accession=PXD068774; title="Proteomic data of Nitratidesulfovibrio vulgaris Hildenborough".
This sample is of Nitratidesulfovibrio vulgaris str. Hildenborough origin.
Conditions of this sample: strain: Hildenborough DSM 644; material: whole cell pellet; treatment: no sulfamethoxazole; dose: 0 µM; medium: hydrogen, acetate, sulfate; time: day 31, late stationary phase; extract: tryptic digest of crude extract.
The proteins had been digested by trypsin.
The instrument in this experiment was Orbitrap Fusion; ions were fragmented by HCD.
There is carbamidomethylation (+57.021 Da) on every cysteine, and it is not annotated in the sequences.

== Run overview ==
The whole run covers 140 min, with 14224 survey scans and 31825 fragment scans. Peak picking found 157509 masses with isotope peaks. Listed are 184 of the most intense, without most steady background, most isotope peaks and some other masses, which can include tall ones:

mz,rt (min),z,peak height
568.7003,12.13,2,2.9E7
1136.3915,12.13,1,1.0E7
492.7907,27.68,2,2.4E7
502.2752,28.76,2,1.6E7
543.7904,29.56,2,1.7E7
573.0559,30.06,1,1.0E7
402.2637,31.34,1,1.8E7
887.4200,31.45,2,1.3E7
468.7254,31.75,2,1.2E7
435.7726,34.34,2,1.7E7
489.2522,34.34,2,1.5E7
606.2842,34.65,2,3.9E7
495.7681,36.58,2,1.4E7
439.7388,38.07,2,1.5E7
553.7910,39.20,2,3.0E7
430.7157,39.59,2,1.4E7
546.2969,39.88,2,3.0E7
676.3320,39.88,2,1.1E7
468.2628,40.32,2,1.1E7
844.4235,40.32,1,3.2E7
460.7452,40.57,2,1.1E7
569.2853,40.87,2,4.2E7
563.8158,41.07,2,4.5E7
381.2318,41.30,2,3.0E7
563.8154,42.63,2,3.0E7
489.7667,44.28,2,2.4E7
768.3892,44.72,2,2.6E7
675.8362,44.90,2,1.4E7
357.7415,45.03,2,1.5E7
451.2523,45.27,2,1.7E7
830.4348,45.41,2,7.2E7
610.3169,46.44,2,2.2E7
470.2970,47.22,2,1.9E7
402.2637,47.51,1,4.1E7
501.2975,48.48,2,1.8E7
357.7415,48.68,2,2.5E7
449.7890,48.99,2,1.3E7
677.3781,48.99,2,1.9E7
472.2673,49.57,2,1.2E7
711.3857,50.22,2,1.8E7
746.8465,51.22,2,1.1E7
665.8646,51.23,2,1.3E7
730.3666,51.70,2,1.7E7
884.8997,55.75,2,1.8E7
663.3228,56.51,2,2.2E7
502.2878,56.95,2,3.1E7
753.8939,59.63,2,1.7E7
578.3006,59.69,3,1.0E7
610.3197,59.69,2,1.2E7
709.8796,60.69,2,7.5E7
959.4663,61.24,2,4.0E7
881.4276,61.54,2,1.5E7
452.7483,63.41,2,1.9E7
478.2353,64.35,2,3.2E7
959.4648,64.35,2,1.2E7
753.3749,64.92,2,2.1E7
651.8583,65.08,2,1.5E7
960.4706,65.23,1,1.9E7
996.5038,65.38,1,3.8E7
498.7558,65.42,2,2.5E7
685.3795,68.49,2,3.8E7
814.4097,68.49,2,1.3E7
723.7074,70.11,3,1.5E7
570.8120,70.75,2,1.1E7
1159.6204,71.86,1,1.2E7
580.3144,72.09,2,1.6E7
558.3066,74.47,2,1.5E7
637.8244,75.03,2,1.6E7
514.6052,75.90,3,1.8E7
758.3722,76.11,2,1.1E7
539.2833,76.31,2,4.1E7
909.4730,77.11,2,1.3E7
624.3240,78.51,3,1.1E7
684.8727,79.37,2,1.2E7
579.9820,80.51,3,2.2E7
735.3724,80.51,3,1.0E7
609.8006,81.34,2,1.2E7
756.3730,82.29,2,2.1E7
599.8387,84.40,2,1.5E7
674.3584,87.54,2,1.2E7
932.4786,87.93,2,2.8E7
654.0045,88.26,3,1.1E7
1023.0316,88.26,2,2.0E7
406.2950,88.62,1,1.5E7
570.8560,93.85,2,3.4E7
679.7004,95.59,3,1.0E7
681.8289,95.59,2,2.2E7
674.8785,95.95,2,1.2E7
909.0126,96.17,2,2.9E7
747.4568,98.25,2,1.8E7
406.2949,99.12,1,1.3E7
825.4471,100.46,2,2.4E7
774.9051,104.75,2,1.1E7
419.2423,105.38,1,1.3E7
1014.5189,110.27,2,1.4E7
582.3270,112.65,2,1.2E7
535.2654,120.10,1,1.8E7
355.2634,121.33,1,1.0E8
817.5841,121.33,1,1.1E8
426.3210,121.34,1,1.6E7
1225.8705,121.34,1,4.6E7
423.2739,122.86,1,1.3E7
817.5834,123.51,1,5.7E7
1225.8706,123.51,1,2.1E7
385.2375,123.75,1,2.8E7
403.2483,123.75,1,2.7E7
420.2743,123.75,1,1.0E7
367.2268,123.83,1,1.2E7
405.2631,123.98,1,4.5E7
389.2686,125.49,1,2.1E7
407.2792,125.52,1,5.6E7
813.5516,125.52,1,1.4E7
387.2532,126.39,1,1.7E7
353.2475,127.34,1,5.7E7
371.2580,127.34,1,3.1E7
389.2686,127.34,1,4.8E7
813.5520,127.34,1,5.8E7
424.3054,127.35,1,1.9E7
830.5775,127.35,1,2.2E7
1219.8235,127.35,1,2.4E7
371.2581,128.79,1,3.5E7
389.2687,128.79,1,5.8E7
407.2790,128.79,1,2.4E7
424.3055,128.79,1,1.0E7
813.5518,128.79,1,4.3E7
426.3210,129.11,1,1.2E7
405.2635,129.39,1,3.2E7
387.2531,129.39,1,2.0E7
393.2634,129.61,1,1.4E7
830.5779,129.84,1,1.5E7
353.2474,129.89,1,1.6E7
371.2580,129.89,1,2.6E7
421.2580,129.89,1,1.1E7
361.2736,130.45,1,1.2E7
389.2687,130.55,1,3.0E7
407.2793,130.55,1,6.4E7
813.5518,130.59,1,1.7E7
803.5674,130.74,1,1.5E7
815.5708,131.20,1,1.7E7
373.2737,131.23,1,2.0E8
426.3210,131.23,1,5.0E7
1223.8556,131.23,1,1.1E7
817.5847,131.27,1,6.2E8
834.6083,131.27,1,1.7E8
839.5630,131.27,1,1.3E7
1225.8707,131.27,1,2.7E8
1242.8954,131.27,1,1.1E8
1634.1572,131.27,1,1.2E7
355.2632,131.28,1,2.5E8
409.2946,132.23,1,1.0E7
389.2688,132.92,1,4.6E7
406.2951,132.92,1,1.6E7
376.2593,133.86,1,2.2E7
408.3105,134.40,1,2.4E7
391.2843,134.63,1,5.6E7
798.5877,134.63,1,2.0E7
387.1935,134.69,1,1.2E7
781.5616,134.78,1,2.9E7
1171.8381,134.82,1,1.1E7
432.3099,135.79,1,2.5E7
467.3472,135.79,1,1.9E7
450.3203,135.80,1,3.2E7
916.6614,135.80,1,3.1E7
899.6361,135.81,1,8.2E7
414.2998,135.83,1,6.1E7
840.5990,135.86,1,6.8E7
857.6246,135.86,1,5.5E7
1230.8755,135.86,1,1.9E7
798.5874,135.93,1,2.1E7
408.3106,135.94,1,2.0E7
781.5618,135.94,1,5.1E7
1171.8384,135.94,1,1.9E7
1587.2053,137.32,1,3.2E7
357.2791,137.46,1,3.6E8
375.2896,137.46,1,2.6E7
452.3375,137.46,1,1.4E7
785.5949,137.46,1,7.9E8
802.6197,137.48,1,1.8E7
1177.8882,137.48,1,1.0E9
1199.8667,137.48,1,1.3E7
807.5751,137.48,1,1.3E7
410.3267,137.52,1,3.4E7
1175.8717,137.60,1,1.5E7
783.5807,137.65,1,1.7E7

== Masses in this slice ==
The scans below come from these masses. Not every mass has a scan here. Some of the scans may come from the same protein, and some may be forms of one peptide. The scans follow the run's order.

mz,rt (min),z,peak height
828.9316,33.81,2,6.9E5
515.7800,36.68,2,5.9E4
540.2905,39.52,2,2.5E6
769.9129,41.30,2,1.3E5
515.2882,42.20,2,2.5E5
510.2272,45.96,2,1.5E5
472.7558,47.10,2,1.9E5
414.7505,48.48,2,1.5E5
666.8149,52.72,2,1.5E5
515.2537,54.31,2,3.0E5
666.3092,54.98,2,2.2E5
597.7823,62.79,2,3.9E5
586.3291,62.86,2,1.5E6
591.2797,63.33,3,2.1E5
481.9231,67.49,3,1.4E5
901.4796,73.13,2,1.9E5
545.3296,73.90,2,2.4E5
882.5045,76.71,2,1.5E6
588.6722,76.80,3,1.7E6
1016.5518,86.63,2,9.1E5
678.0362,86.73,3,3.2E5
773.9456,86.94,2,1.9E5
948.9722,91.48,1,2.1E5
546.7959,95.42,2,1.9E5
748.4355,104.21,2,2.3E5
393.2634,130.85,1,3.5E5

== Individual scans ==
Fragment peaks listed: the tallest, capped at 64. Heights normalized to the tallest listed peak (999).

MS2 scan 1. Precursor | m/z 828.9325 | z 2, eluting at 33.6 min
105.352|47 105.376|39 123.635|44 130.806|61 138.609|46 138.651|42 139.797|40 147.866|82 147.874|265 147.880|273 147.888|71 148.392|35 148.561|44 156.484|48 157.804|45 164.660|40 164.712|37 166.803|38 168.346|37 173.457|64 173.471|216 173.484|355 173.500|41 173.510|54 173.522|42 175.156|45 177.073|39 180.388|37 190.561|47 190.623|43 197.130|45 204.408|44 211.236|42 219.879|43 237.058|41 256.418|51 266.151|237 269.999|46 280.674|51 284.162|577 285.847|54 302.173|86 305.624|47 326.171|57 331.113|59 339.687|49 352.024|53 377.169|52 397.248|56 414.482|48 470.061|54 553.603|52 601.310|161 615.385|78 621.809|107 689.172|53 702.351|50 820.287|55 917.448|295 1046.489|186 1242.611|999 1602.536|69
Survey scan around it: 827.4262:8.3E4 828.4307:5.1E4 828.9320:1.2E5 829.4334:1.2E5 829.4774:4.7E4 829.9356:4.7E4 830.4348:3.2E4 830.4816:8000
Assigned peaks: 197.13 = internal-PV, 284.16 = b3-H2O, 302.17 = b3, 326.17 = internal-PVE, 397.25 = b4-H2O, 601.31 = y6, 621.81 = y13^2, 702.35 = y7, 917.45 = y10, 1046.49 = y11, 1242.61 = y13
Likeliest peptide: VTTLPVEGSATPASGNR (prob. 0.90)
Protein: Asparagine--tRNA ligase (asnS, Q72G53)

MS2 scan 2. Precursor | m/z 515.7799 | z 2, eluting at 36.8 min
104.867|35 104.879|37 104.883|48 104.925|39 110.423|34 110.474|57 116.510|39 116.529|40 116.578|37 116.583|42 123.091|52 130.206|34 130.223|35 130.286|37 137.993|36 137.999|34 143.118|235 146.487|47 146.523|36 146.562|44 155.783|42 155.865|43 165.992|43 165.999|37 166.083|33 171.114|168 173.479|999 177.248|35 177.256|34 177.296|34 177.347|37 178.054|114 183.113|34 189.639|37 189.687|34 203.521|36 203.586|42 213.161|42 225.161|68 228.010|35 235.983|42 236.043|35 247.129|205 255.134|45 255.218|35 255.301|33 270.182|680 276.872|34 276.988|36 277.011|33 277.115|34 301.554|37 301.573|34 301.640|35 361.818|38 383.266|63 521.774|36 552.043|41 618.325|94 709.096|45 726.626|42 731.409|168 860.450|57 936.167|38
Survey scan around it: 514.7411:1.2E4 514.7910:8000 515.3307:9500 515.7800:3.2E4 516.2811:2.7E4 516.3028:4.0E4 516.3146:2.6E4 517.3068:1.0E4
Assigned peaks: 143.12 = a2, 171.11 = b2, 618.33 = y6, 731.41 = y7, 860.45 = y8
Likeliest peptide: IGELIGGSQ(deam)R (prob. 0.30); or something else (prob. 0.70)
Protein: Asparagine--tRNA ligase (asnS, Q72G53), if the peptide is right

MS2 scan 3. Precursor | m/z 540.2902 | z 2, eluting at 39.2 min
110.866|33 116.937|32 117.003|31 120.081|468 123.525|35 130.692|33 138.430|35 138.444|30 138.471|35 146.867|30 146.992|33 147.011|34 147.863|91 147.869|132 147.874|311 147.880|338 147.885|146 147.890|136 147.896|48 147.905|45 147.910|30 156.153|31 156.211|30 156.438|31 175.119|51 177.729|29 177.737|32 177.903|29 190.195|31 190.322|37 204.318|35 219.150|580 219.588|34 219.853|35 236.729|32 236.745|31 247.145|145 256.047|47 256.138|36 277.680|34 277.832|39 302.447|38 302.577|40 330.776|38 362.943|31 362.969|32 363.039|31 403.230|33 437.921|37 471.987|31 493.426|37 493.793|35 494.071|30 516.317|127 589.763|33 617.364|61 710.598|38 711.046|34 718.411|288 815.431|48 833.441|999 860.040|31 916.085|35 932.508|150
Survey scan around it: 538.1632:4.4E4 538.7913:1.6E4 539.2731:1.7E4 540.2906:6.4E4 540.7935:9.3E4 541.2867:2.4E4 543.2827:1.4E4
Assigned peaks: 120.08 = Imm-F, 175.12 = y1, 219.15 = a2, 247.15 = b2, 403.23 = y3, 516.32 = y4, 617.36 = y5, 718.41 = y6, 815.43 = y7-H2O, 833.44 = y7, 932.51 = y8
Likeliest peptide: FVDTTLVER (prob. 0.99)
Protein: Asparagine--tRNA ligase (asnS, Q72G53)

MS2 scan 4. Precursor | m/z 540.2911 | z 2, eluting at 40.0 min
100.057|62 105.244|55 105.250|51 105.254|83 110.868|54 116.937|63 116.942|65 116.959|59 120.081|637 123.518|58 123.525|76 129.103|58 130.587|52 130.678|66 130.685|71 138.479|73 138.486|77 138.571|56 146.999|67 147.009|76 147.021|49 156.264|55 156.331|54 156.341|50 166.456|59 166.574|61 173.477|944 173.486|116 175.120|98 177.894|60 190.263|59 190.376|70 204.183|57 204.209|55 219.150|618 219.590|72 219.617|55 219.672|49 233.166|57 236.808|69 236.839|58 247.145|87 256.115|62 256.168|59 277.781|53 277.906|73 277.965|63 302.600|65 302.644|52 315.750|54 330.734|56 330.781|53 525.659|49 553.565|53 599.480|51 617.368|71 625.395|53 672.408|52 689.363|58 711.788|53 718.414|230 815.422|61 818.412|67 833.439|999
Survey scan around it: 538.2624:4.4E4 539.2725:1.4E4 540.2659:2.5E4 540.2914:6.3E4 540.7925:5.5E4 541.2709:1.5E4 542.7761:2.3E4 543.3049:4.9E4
The same precursor as scan 3. Shared peaks include scan 3's b2, y1, y5, y6 and y7.
Assigned peaks: 120.08 = Imm-F, 175.12 = y1, 219.15 = a2, 247.15 = b2, 617.37 = y5, 718.41 = y6, 815.42 = y7-H2O, 833.44 = y7
Likeliest peptide: FVDTTLVER (prob. 0.98)
Protein: Asparagine--tRNA ligase (asnS, Q72G53)

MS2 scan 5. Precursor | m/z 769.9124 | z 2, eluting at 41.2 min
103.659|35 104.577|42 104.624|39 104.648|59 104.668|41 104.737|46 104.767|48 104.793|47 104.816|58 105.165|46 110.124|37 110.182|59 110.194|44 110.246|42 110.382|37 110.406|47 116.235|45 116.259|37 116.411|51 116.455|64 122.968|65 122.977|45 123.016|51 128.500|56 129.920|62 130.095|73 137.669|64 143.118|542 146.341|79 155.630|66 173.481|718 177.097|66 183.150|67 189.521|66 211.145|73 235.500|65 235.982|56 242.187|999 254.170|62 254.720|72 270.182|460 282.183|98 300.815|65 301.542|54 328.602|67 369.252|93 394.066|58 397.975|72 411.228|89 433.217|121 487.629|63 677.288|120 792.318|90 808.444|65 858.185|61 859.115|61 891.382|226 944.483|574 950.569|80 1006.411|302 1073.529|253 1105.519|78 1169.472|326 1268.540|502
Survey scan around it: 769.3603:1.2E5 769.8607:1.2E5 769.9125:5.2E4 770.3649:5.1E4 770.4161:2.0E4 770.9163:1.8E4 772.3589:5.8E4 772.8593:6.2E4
Assigned peaks: 282.18 = b3, 944.48 = y9, 1073.53 = y10
Likeliest peptide: LAPLAEPSQTVAEGR (prob. 0.60); or something else (prob. 0.40)
Protein: Thioesterase family protein (DVU_2495, Q728V7), if the peptide is right

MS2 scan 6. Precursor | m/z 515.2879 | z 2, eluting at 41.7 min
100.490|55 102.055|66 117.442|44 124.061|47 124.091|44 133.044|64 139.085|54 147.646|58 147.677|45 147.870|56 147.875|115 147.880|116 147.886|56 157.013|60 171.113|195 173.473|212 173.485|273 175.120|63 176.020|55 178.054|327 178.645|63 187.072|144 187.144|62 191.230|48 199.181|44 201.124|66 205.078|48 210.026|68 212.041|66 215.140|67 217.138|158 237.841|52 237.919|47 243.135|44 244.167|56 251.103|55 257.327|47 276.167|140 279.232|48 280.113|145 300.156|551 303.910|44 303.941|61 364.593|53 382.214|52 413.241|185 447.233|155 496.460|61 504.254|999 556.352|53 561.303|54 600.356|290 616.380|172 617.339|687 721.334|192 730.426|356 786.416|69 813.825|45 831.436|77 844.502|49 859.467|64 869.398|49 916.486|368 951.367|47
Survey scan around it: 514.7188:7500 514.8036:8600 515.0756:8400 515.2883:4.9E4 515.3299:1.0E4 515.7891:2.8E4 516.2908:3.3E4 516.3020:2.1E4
Assigned peaks: 102.06 = Imm-E, 171.11 = b2, 175.12 = y1, 187.07 = internal-GE, 215.14 = internal-EL-CO, 243.14 = internal-EL, 300.16 = b3, 413.24 = b4, 447.23 = y4, 504.25 = y5, 617.34 = y6, 730.43 = y7, 859.47 = y8, 916.49 = y9
Likeliest peptide: IGELIGGSQR (prob. 0.99)
Protein: Asparagine--tRNA ligase (asnS, Q72G53)

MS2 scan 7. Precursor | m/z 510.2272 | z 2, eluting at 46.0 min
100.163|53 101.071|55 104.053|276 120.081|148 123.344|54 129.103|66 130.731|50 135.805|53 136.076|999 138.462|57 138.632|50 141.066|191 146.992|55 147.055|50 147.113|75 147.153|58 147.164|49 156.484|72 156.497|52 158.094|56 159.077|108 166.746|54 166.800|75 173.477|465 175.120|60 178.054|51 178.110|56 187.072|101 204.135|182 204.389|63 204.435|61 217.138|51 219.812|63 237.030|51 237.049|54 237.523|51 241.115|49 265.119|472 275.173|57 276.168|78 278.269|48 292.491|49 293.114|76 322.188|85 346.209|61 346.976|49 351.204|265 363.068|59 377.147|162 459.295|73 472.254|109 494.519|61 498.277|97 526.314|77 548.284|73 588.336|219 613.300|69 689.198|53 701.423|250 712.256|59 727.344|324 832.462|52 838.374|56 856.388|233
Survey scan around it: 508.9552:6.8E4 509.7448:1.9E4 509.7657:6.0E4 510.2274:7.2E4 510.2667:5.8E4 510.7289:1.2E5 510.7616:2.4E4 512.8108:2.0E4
Assigned peaks: 120.08 = Imm-F, 129.10 = y1-H2O, 136.08 = Imm-Y, 147.11 = y1, 204.14 = y2, 265.12 = a2, 293.11 = b2, 351.20 = y3, 377.15 = internal-NDF, 498.28 = y4, 613.30 = y5, 727.34 = y6, 838.37 = y7-H2O, 856.39 = y7
Likeliest peptide: YENDFFGK (prob. 0.99)
Protein: Asparagine--tRNA ligase (asnS, Q72G53)

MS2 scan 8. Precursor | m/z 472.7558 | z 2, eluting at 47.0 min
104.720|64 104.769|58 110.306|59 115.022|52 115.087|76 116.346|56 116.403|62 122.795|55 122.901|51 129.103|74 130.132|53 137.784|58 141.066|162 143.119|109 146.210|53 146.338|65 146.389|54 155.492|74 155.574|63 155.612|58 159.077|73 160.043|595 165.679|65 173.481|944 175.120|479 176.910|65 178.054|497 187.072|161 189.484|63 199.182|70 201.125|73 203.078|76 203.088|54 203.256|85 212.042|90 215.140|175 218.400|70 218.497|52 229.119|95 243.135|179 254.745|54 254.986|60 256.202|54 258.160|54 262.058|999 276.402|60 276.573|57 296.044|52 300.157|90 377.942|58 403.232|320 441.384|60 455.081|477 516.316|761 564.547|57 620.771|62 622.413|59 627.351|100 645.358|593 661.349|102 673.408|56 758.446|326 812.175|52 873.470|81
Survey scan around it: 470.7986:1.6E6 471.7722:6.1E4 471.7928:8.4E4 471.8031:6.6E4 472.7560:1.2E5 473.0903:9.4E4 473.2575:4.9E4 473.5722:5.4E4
Assigned peaks: 159.08 = a2, 175.12 = y1, 187.07 = b2, 300.16 = b3, 403.23 = y3, 516.32 = y4, 627.35 = y5-H2O, 645.36 = y5, 758.45 = y6, 873.47 = y7
Likeliest peptide: ADLELLDR (prob. 0.99)
Protein: DNA 3'-5' helicase (DVU_0156, Q72FQ7)

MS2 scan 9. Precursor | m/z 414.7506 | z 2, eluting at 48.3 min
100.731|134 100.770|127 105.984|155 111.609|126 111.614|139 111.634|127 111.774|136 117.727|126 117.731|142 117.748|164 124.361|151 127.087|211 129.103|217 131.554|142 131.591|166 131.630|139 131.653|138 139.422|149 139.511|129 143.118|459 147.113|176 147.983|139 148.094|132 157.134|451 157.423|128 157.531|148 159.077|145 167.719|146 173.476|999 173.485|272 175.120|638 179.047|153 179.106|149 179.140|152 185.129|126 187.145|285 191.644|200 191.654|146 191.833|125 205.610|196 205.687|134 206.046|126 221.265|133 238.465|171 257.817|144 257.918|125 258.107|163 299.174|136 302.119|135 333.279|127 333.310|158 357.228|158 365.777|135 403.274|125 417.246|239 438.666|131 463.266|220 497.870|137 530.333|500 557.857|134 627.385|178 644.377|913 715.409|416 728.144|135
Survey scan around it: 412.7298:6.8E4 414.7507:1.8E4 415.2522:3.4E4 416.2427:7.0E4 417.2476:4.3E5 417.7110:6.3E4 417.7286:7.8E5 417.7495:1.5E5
Assigned peaks: 157.13 = a2, 175.12 = y1, 185.13 = b2, 299.17 = b3, 417.25 = y3, 530.33 = y4, 644.38 = y5, 715.41 = y6
Likeliest peptide: LANLLER (prob. 0.95)
Protein: DNA 3'-5' helicase (DVU_0156, Q72FQ7)

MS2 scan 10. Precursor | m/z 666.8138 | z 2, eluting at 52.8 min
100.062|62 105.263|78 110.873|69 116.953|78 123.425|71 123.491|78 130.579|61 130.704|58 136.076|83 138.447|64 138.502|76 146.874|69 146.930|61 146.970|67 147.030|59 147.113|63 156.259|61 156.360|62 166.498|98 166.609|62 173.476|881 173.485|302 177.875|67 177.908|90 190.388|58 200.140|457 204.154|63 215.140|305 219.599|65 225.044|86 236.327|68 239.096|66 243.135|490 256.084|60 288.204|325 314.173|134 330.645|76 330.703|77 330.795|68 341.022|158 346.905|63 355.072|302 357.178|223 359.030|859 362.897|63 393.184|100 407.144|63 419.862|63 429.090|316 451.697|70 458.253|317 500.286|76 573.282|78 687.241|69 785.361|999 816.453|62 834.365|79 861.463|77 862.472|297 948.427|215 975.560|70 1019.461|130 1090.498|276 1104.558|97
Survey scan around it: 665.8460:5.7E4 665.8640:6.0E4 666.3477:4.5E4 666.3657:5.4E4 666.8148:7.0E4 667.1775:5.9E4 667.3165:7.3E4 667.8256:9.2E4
Assigned peaks: 136.08 = Imm-Y, 215.14 = a2, 243.14 = b2, 314.17 = b3, 393.18 = y6^2, 458.25 = y3, 573.28 = y4, 785.36 = y6, 948.43 = y7, 1019.46 = y8, 1090.50 = y9
Likeliest peptide: LEAAYPDDWPR (prob. 0.99)
Protein: DNA 3'-5' helicase (DVU_0156, Q72FQ7)

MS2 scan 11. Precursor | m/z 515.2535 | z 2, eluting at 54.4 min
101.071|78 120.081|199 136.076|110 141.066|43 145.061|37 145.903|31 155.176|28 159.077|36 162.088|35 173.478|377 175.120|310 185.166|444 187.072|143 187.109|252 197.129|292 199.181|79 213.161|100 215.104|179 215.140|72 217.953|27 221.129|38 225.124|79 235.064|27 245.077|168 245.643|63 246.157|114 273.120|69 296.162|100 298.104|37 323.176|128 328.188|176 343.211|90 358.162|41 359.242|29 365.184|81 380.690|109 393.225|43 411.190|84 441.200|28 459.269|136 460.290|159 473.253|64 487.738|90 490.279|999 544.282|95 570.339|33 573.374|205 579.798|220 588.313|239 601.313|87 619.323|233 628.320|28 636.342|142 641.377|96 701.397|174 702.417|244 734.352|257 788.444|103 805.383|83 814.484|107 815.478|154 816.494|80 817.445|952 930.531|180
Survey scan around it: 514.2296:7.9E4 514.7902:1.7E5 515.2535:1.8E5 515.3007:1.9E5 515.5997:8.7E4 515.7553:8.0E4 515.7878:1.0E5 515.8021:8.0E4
Assigned peaks: 101.07 = Imm-Q, 120.08 = Imm-F, 175.12 = y1, 197.13 = a2, 225.12 = b2, 245.64 = y4^2, 246.16 = y2, 296.16 = b3, 393.23 = y3, 411.19 = b4, 473.25 = y4-NH3, 490.28 = y4, 601.31 = y5-H2O, 619.32 = y5, 734.35 = y6, 805.38 = y7
Likeliest peptide: (pyro)-QIADEPFAR (prob. 0.99)
Protein: Asparagine--tRNA ligase (asnS, Q72G53)
Looks chimeric with: VLDELTLAR, charge 2, m/z 515.30; its peaks: 213.16 = b2, 328.19 = b3, 359.24 = y3, 460.29 = y4, 573.37 = y5, 702.42 = y6, 817.45 = y7, 930.53 = y8

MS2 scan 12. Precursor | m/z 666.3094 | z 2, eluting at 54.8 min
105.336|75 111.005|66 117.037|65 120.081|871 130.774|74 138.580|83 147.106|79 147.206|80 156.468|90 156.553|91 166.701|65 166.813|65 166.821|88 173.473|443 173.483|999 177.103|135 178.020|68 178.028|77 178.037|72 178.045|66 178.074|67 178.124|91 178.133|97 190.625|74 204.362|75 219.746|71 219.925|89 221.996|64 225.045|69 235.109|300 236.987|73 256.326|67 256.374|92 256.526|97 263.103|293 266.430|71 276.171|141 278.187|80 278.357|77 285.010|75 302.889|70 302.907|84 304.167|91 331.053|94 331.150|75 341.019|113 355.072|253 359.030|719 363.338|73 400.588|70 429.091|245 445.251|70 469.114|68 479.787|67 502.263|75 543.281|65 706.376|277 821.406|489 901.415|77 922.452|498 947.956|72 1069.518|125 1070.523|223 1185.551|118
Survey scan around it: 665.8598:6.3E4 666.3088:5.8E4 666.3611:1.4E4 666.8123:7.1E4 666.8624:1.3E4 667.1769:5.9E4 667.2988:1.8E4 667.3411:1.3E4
Assigned peaks: 120.08 = Imm-F, 235.11 = a2, 263.10 = b2, 276.17 = y2, 706.38 = y6, 821.41 = y7, 922.45 = y8, 1069.52 = y9
Likeliest peptide: FDFTDSETLTR (prob. 0.99)
Protein: 5'-nucleotidase SurE (surE, Q72A55)

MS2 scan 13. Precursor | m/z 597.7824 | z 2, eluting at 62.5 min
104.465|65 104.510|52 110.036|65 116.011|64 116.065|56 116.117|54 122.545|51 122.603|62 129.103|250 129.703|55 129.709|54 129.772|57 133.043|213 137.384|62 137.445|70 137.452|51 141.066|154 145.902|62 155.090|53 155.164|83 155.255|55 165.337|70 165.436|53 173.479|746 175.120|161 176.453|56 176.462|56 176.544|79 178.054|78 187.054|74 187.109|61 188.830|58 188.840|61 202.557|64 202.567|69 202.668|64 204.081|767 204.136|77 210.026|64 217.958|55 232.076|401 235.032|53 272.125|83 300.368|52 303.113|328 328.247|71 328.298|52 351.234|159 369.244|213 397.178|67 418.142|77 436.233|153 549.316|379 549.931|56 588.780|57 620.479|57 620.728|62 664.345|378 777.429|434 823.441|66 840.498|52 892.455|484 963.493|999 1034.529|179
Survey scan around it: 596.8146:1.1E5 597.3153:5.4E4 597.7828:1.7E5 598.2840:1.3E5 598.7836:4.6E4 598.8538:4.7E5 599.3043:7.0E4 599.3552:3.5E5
Assigned peaks: 133.04 = a1, 175.12 = y1, 204.08 = a2, 232.08 = b2, 303.11 = b3, 418.14 = b4, 436.23 = y3, 549.32 = y4, 588.78 = precursor-H2O^2, 664.35 = y5, 777.43 = y6, 892.46 = y7, 963.49 = y8, 1034.53 = y9
Likeliest peptide: CAADLDLFNR (prob. 0.99)
Protein: Asparagine--tRNA ligase (asnS, Q72G53)

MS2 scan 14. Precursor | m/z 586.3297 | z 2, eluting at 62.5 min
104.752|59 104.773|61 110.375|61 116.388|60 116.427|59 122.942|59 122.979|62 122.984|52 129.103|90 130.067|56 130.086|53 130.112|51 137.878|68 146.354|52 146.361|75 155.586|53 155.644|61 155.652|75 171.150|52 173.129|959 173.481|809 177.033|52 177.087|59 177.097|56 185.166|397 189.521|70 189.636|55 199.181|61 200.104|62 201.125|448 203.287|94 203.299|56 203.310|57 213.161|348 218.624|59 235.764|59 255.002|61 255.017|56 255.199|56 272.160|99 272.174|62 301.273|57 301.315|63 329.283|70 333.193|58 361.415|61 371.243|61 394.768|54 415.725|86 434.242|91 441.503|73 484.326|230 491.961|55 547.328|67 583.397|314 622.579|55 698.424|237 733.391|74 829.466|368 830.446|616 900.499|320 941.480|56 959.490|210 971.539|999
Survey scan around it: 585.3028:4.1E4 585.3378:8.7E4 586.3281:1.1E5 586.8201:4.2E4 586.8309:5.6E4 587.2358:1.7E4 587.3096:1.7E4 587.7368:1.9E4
Assigned peaks: 173.13 = a2, 201.13 = b2, 272.16 = b3, 272.17 = y2, 371.24 = y3, 484.33 = y4, 583.40 = y5, 698.42 = y6, 829.47 = y7, 900.50 = b9, 971.54 = y9
Likeliest peptide: TVAAMDVLVPR (prob. 0.99)
Protein: Asparagine--tRNA ligase (asnS, Q72G53)
Looks chimeric with: VLEPADLTWK, charge 2, m/z 586.32; its peaks: 213.16 = b2, 333.19 = y2, 434.24 = y3, 547.33 = y4, 733.39 = y6, 830.45 = y7, 959.49 = y8

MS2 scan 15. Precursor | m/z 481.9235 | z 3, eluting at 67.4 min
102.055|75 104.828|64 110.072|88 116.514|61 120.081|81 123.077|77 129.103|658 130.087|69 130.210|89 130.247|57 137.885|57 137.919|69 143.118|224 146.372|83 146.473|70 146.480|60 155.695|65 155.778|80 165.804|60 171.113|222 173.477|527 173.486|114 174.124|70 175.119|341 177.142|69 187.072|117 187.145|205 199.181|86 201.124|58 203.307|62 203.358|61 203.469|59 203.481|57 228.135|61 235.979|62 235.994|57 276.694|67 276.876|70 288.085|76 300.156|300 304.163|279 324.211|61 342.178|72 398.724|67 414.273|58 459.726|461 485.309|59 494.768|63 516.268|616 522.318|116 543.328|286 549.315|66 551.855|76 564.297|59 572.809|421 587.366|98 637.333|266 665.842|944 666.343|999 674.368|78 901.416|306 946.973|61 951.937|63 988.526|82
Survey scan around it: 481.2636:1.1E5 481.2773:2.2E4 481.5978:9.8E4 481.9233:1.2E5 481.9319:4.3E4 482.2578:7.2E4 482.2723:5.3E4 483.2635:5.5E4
Relative to scan 6, the neutral mass is about 414.19 Da heavier. Shared peaks include scan 6's b2, b3 and y1.
Assigned peaks: 102.06 = Imm-E, 143.12 = a2, 171.11 = b2, 175.12 = y1, 187.07 = internal-GE, 300.16 = b3, 304.16 = y2, 459.73 = y8^2, 516.27 = y9^2, 564.30 = y10-NH3^2, 572.81 = y10^2, 637.33 = y11^2, 665.84 = y12^2, 666.34 = y12^2 M+1, 901.42 = y8-NH3
Likeliest peptide: IGELIGGSQREER (prob. 0.99)
Protein: Asparagine--tRNA ligase (asnS, Q72G53)
Looks chimeric with: AGVLHAPLGK, charge 2, m/z 481.79; its peaks: 228.14 = b3, 414.27 = y4, 485.31 = y5, 549.32 = b6

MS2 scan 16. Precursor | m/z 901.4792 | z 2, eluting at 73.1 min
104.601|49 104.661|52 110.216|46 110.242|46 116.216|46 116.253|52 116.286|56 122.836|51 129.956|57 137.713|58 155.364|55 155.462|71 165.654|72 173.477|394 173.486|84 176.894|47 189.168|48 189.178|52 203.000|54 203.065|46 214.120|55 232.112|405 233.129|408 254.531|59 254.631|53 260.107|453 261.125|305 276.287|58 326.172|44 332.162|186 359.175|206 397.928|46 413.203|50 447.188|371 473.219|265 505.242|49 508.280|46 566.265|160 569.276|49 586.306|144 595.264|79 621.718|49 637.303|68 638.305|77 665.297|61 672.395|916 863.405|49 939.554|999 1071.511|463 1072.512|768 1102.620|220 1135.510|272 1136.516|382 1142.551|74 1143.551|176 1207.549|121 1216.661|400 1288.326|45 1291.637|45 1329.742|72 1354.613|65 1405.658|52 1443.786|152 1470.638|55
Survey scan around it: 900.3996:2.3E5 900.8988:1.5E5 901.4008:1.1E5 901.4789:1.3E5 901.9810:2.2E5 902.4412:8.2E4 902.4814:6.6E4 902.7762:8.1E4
Assigned peaks: 214.12 = internal-VN, 232.11 = a2, 233.13 = internal-YP-CO, 260.11 = b2, 261.13 = internal-YP, 326.17 = internal-PVE, 332.16 = internal-YPA, 359.18 = b3, 413.20 = internal-PVES, 473.22 = b4, 505.24 = internal-NINY, 569.28 = b5-NH3, 586.31 = b5, 672.40 = y6, 863.41 = b7, 939.55 = y9, 1102.62 = y10, 1216.66 = y11, 1329.74 = y12, 1443.79 = y13
Likeliest peptide: CVVNINYPAVPVESIK (prob. 0.90)
Protein: 5'-nucleotidase SurE (surE, Q72A55)

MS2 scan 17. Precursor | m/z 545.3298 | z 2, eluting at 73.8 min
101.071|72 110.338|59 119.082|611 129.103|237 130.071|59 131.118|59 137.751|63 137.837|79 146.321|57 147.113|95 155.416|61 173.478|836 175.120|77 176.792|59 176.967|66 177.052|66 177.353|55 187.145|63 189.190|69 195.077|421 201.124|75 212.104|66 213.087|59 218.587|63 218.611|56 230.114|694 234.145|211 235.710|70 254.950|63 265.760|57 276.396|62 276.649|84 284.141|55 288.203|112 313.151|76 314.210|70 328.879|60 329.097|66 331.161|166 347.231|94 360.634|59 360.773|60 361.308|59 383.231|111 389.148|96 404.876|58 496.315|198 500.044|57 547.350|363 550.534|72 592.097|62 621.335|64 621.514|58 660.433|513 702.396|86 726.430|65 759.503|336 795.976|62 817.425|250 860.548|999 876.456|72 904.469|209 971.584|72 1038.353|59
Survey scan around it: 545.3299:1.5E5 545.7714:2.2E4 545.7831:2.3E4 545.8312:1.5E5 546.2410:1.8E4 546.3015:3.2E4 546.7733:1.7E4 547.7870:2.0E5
Assigned peaks: 101.07 = Imm-Q, 129.10 = y1-H2O, 147.11 = y1, 212.10 = b2-H2O, 213.09 = b2-NH3, 230.11 = b2, 234.15 = y2, 313.15 = b3-H2O, 314.21 = internal-TVL, 331.16 = b3, 347.23 = y3, 547.35 = y5, 660.43 = y6, 759.50 = y7, 860.55 = y8, 971.58 = y9-NH3
Likeliest peptide: TQTVLSLLSK (prob. 0.99)
Protein: DNA 3'-5' helicase (DVU_0156, Q72FQ7)

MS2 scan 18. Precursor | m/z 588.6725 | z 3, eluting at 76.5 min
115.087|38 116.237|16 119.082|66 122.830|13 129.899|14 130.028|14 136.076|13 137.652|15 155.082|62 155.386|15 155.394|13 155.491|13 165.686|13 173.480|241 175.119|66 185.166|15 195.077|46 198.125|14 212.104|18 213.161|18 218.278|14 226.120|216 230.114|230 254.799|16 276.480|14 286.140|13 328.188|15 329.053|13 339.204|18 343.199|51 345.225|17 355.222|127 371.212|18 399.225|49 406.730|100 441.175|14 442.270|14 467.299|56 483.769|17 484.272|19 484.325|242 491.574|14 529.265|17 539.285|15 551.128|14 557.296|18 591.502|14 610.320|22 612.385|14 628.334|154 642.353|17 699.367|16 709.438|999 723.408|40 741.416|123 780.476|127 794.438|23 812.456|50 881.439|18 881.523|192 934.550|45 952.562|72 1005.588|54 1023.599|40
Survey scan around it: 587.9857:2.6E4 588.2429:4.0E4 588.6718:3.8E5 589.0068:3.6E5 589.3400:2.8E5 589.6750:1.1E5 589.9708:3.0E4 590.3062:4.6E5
Assigned peaks: 175.12 = y1, 185.17 = internal-IV-CO, 198.13 = internal-PQ-CO, 212.10 = b2-H2O, 213.16 = internal-IV, 226.12 = internal-PQ, 230.11 = b2, 286.14 = internal-VDA, 328.19 = internal-IVD, 343.20 = b3, 355.22 = y6^2, 399.23 = internal-IVDA, 442.27 = b4, 467.30 = y4-NH3, 484.33 = y4, 539.29 = b5-H2O, 557.30 = b5, 610.32 = b6-H2O, 612.39 = y5, 628.33 = b6, 709.44 = y6, 723.41 = b7-H2O, 741.42 = b7, 780.48 = y7, 794.44 = b8-H2O, 812.46 = b8, 881.52 = y8, 934.55 = y9-H2O, 952.56 = y9, 1005.59 = y10-H2O, 1023.60 = y10
Likeliest peptide: TQIVDALAATAPQPVIR (prob. 0.99)
Protein: Asparagine--tRNA ligase (asnS, Q72G53)

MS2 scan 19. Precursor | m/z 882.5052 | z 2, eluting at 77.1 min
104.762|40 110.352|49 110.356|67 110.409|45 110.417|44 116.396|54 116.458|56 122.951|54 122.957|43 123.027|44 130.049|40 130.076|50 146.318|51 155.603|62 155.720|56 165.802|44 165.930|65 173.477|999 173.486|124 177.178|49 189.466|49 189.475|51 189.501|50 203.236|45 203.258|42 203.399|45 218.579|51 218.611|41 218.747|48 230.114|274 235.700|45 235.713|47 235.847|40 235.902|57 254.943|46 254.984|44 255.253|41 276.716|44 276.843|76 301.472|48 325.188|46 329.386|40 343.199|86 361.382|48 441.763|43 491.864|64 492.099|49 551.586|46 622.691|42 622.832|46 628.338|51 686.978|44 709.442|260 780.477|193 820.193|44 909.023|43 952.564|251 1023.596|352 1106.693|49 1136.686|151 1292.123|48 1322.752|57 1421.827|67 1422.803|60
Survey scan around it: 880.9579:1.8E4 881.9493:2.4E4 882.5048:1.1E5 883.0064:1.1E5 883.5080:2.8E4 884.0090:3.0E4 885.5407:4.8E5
The same neutral mass as scan 18, in a different charge state. The peaks in common include scan 18's b2, b3, b6, y6, y7, y9 and y10.
Assigned peaks: 230.11 = b2, 325.19 = b3-H2O, 343.20 = b3, 628.34 = b6, 709.44 = y6, 780.48 = y7, 952.56 = y9, 1023.60 = y10, 1136.69 = y11, 1322.75 = y13, 1421.83 = y14
Likeliest peptide: TQIVDALAATAPQPVIR (prob. 0.99)
Protein: Asparagine--tRNA ligase (asnS, Q72G53)

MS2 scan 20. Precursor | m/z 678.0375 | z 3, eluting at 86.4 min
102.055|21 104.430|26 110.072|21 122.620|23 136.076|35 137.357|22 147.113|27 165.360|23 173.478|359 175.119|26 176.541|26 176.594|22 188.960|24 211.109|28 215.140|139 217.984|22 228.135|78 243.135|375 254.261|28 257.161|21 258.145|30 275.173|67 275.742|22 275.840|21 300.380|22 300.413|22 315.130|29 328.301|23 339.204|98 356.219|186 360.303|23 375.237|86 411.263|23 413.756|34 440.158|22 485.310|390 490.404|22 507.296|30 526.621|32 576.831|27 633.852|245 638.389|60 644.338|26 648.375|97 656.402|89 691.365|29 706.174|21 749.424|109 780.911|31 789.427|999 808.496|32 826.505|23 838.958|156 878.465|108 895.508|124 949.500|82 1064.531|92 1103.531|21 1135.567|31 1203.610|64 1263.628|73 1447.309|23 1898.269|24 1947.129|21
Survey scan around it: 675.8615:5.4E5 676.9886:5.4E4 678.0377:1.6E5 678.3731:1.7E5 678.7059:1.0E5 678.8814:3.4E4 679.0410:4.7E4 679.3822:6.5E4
Assigned peaks: 102.06 = Imm-E, 136.08 = Imm-Y, 147.11 = y1, 211.11 = b2-NH3, 228.14 = b2, 257.16 = y2-H2O, 258.15 = y2-NH3, 275.17 = y2, 315.13 = internal-GAAD, 339.20 = internal-PLQ, 485.31 = y4, 638.39 = b6-H2O, 648.38 = y5, 656.40 = b6, 749.42 = y6, 808.50 = b8-H2O, 826.51 = b8, 878.47 = y7, 949.50 = y8, 1064.53 = y9, 1135.57 = y10, 1263.63 = y12
Likeliest peptide: VQTLTLLGAADAETYPLQK (prob. 0.99)
Protein: Asparagine--tRNA ligase (asnS, Q72G53)

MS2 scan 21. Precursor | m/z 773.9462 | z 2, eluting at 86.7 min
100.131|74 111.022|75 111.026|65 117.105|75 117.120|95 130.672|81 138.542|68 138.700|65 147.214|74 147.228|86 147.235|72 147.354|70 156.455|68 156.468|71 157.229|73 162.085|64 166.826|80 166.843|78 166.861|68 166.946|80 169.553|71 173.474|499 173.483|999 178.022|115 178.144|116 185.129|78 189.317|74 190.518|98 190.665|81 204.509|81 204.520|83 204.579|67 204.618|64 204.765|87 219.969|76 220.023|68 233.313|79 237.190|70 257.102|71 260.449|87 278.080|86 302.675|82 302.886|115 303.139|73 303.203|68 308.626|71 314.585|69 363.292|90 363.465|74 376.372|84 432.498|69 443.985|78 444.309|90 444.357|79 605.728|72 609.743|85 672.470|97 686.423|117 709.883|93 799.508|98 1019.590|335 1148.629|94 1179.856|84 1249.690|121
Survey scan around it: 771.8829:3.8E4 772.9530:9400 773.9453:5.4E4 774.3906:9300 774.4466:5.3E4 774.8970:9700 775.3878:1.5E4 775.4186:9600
Assigned peaks: 185.13 = b2, 686.42 = y6, 799.51 = y7, 1019.59 = y9, 1148.63 = y10, 1249.69 = y11
Likeliest peptide: ALLTEGYITVTPLR (prob. 0.90)
Protein: 5'-nucleotidase SurE (surE, Q72A55)

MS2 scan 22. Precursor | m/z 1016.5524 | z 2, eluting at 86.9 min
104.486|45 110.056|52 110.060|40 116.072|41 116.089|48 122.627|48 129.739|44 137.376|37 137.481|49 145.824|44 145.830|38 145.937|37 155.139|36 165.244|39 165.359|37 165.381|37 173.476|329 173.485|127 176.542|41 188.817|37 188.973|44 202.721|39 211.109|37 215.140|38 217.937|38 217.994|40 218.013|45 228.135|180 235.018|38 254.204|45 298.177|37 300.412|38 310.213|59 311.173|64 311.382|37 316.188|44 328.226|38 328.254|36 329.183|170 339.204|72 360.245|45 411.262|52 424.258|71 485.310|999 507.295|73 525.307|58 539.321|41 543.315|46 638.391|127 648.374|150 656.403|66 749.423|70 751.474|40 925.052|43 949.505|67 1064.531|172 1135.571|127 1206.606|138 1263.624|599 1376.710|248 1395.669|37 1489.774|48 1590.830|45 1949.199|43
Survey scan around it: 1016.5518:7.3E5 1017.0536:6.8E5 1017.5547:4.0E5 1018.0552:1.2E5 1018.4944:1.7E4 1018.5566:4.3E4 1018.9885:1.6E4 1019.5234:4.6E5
The same neutral mass as scan 20, in a different charge state and at about the same time. The peaks in common include scan 20's b6, y4, y5, y6, y8, y9, y10 and y12.
Assigned peaks: 211.11 = b2-NH3, 215.14 = internal-TL, 228.14 = b2, 298.18 = internal-TLT-H2O, 310.21 = internal-LTL-H2O, 311.17 = b3-H2O, 316.19 = internal-TLT, 328.23 = internal-LTL, 329.18 = b3, 339.20 = internal-PLQ, 424.26 = b4-H2O, 485.31 = y4, 525.31 = b5-H2O, 543.32 = b5, 638.39 = b6-H2O, 648.37 = y5, 656.40 = b6, 749.42 = y6, 751.47 = b7-H2O, 949.51 = y8, 1064.53 = y9, 1135.57 = y10, 1206.61 = y11, 1263.62 = y12, 1376.71 = y13, 1590.83 = y15
Likeliest peptide: VQTLTLLGAADAETYPLQK (prob. 0.99)
Protein: Asparagine--tRNA ligase (asnS, Q72G53)

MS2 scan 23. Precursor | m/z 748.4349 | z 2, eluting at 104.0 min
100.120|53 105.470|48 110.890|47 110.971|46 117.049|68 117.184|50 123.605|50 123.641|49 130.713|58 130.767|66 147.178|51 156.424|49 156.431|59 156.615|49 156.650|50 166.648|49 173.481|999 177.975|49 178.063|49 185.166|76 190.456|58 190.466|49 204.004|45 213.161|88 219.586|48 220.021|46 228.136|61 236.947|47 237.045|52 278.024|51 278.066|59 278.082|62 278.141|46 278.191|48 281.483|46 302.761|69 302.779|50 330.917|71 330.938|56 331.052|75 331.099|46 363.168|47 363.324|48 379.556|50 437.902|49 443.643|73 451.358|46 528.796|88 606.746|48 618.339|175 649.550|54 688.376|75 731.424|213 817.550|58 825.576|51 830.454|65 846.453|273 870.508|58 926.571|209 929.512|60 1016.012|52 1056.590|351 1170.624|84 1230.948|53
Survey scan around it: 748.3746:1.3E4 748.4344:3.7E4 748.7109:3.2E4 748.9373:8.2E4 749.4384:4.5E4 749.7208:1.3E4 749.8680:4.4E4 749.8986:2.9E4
Assigned peaks: 185.17 = a2, 213.16 = b2, 528.80 = y9^2, 618.34 = y5, 731.42 = y6, 846.45 = y7, 1056.59 = y9, 1170.62 = y10
Likeliest peptide: LVLNPLDLPAFQR (prob. 0.99)
Protein: DNA 3'-5' helicase (DVU_0156, Q72FQ7)

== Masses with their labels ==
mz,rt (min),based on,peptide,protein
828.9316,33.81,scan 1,VTTLPVEGSATPASGNR,asnS
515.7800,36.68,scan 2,IGELIGGSQ(deam)R (only a guess),"asnS, if the peptide is right"
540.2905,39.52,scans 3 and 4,FVDTTLVER,asnS
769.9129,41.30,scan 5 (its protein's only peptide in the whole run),LAPLAEPSQTVAEGR (uncertain),"Thioesterase family protein (Q728V7), if the peptide is right (rests on one peptide)"
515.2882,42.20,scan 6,IGELIGGSQR,asnS
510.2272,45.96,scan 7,YENDFFGK,asnS
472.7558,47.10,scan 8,ADLELLDR,DNA 3'-5' helicase (Q72FQ7)
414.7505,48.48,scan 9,LANLLER,DNA 3'-5' helicase (Q72FQ7)
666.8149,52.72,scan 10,LEAAYPDDWPR,DNA 3'-5' helicase (Q72FQ7)
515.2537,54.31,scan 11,(pyro)-QIADEPFAR,asnS
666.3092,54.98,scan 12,FDFTDSETLTR,surE
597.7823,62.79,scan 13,CAADLDLFNR,asnS
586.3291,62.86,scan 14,TVAAMDVLVPR,asnS
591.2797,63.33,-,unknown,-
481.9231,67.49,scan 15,IGELIGGSQREER,asnS
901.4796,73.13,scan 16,CVVNINYPAVPVESIK,surE
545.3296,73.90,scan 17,TQTVLSLLSK,DNA 3'-5' helicase (Q72FQ7)
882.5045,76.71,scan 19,TQIVDALAATAPQPVIR,asnS
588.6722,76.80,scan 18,TQIVDALAATAPQPVIR,asnS
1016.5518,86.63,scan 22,VQTLTLLGAADAETYPLQK,asnS
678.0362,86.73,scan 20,VQTLTLLGAADAETYPLQK,asnS
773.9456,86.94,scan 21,ALLTEGYITVTPLR,surE
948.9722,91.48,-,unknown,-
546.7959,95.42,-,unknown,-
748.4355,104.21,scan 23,LVLNPLDLPAFQR,DNA 3'-5' helicase (Q72FQ7)
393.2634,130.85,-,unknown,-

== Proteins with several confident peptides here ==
- Scans 1, 3, 4, 6, 7, 11, 13, 14, 15, 18, 19, 20 and 22: 10 peptides of Asparagine--tRNA ligase (asnS, Q72G53). These scans cover residues 4-20, 91-109, 175-199, 276-294, 297-305 and 371-394 of its 461 residues. Scan 2 may belong here too.
- Scans 8, 9, 10, 17 and 23: 5 peptides of DNA 3'-5' helicase (DVU_0156, Q72FQ7). These scans cover residues 41-47, 139-148, 400-412, 452-459 and 482-492 of its 719 residues.
- Scans 12, 16 and 21: 3 peptides of 5'-nucleotidase SurE (surE, Q72A55). These scans cover residues 159-174 and 220-244 of its 250 residues.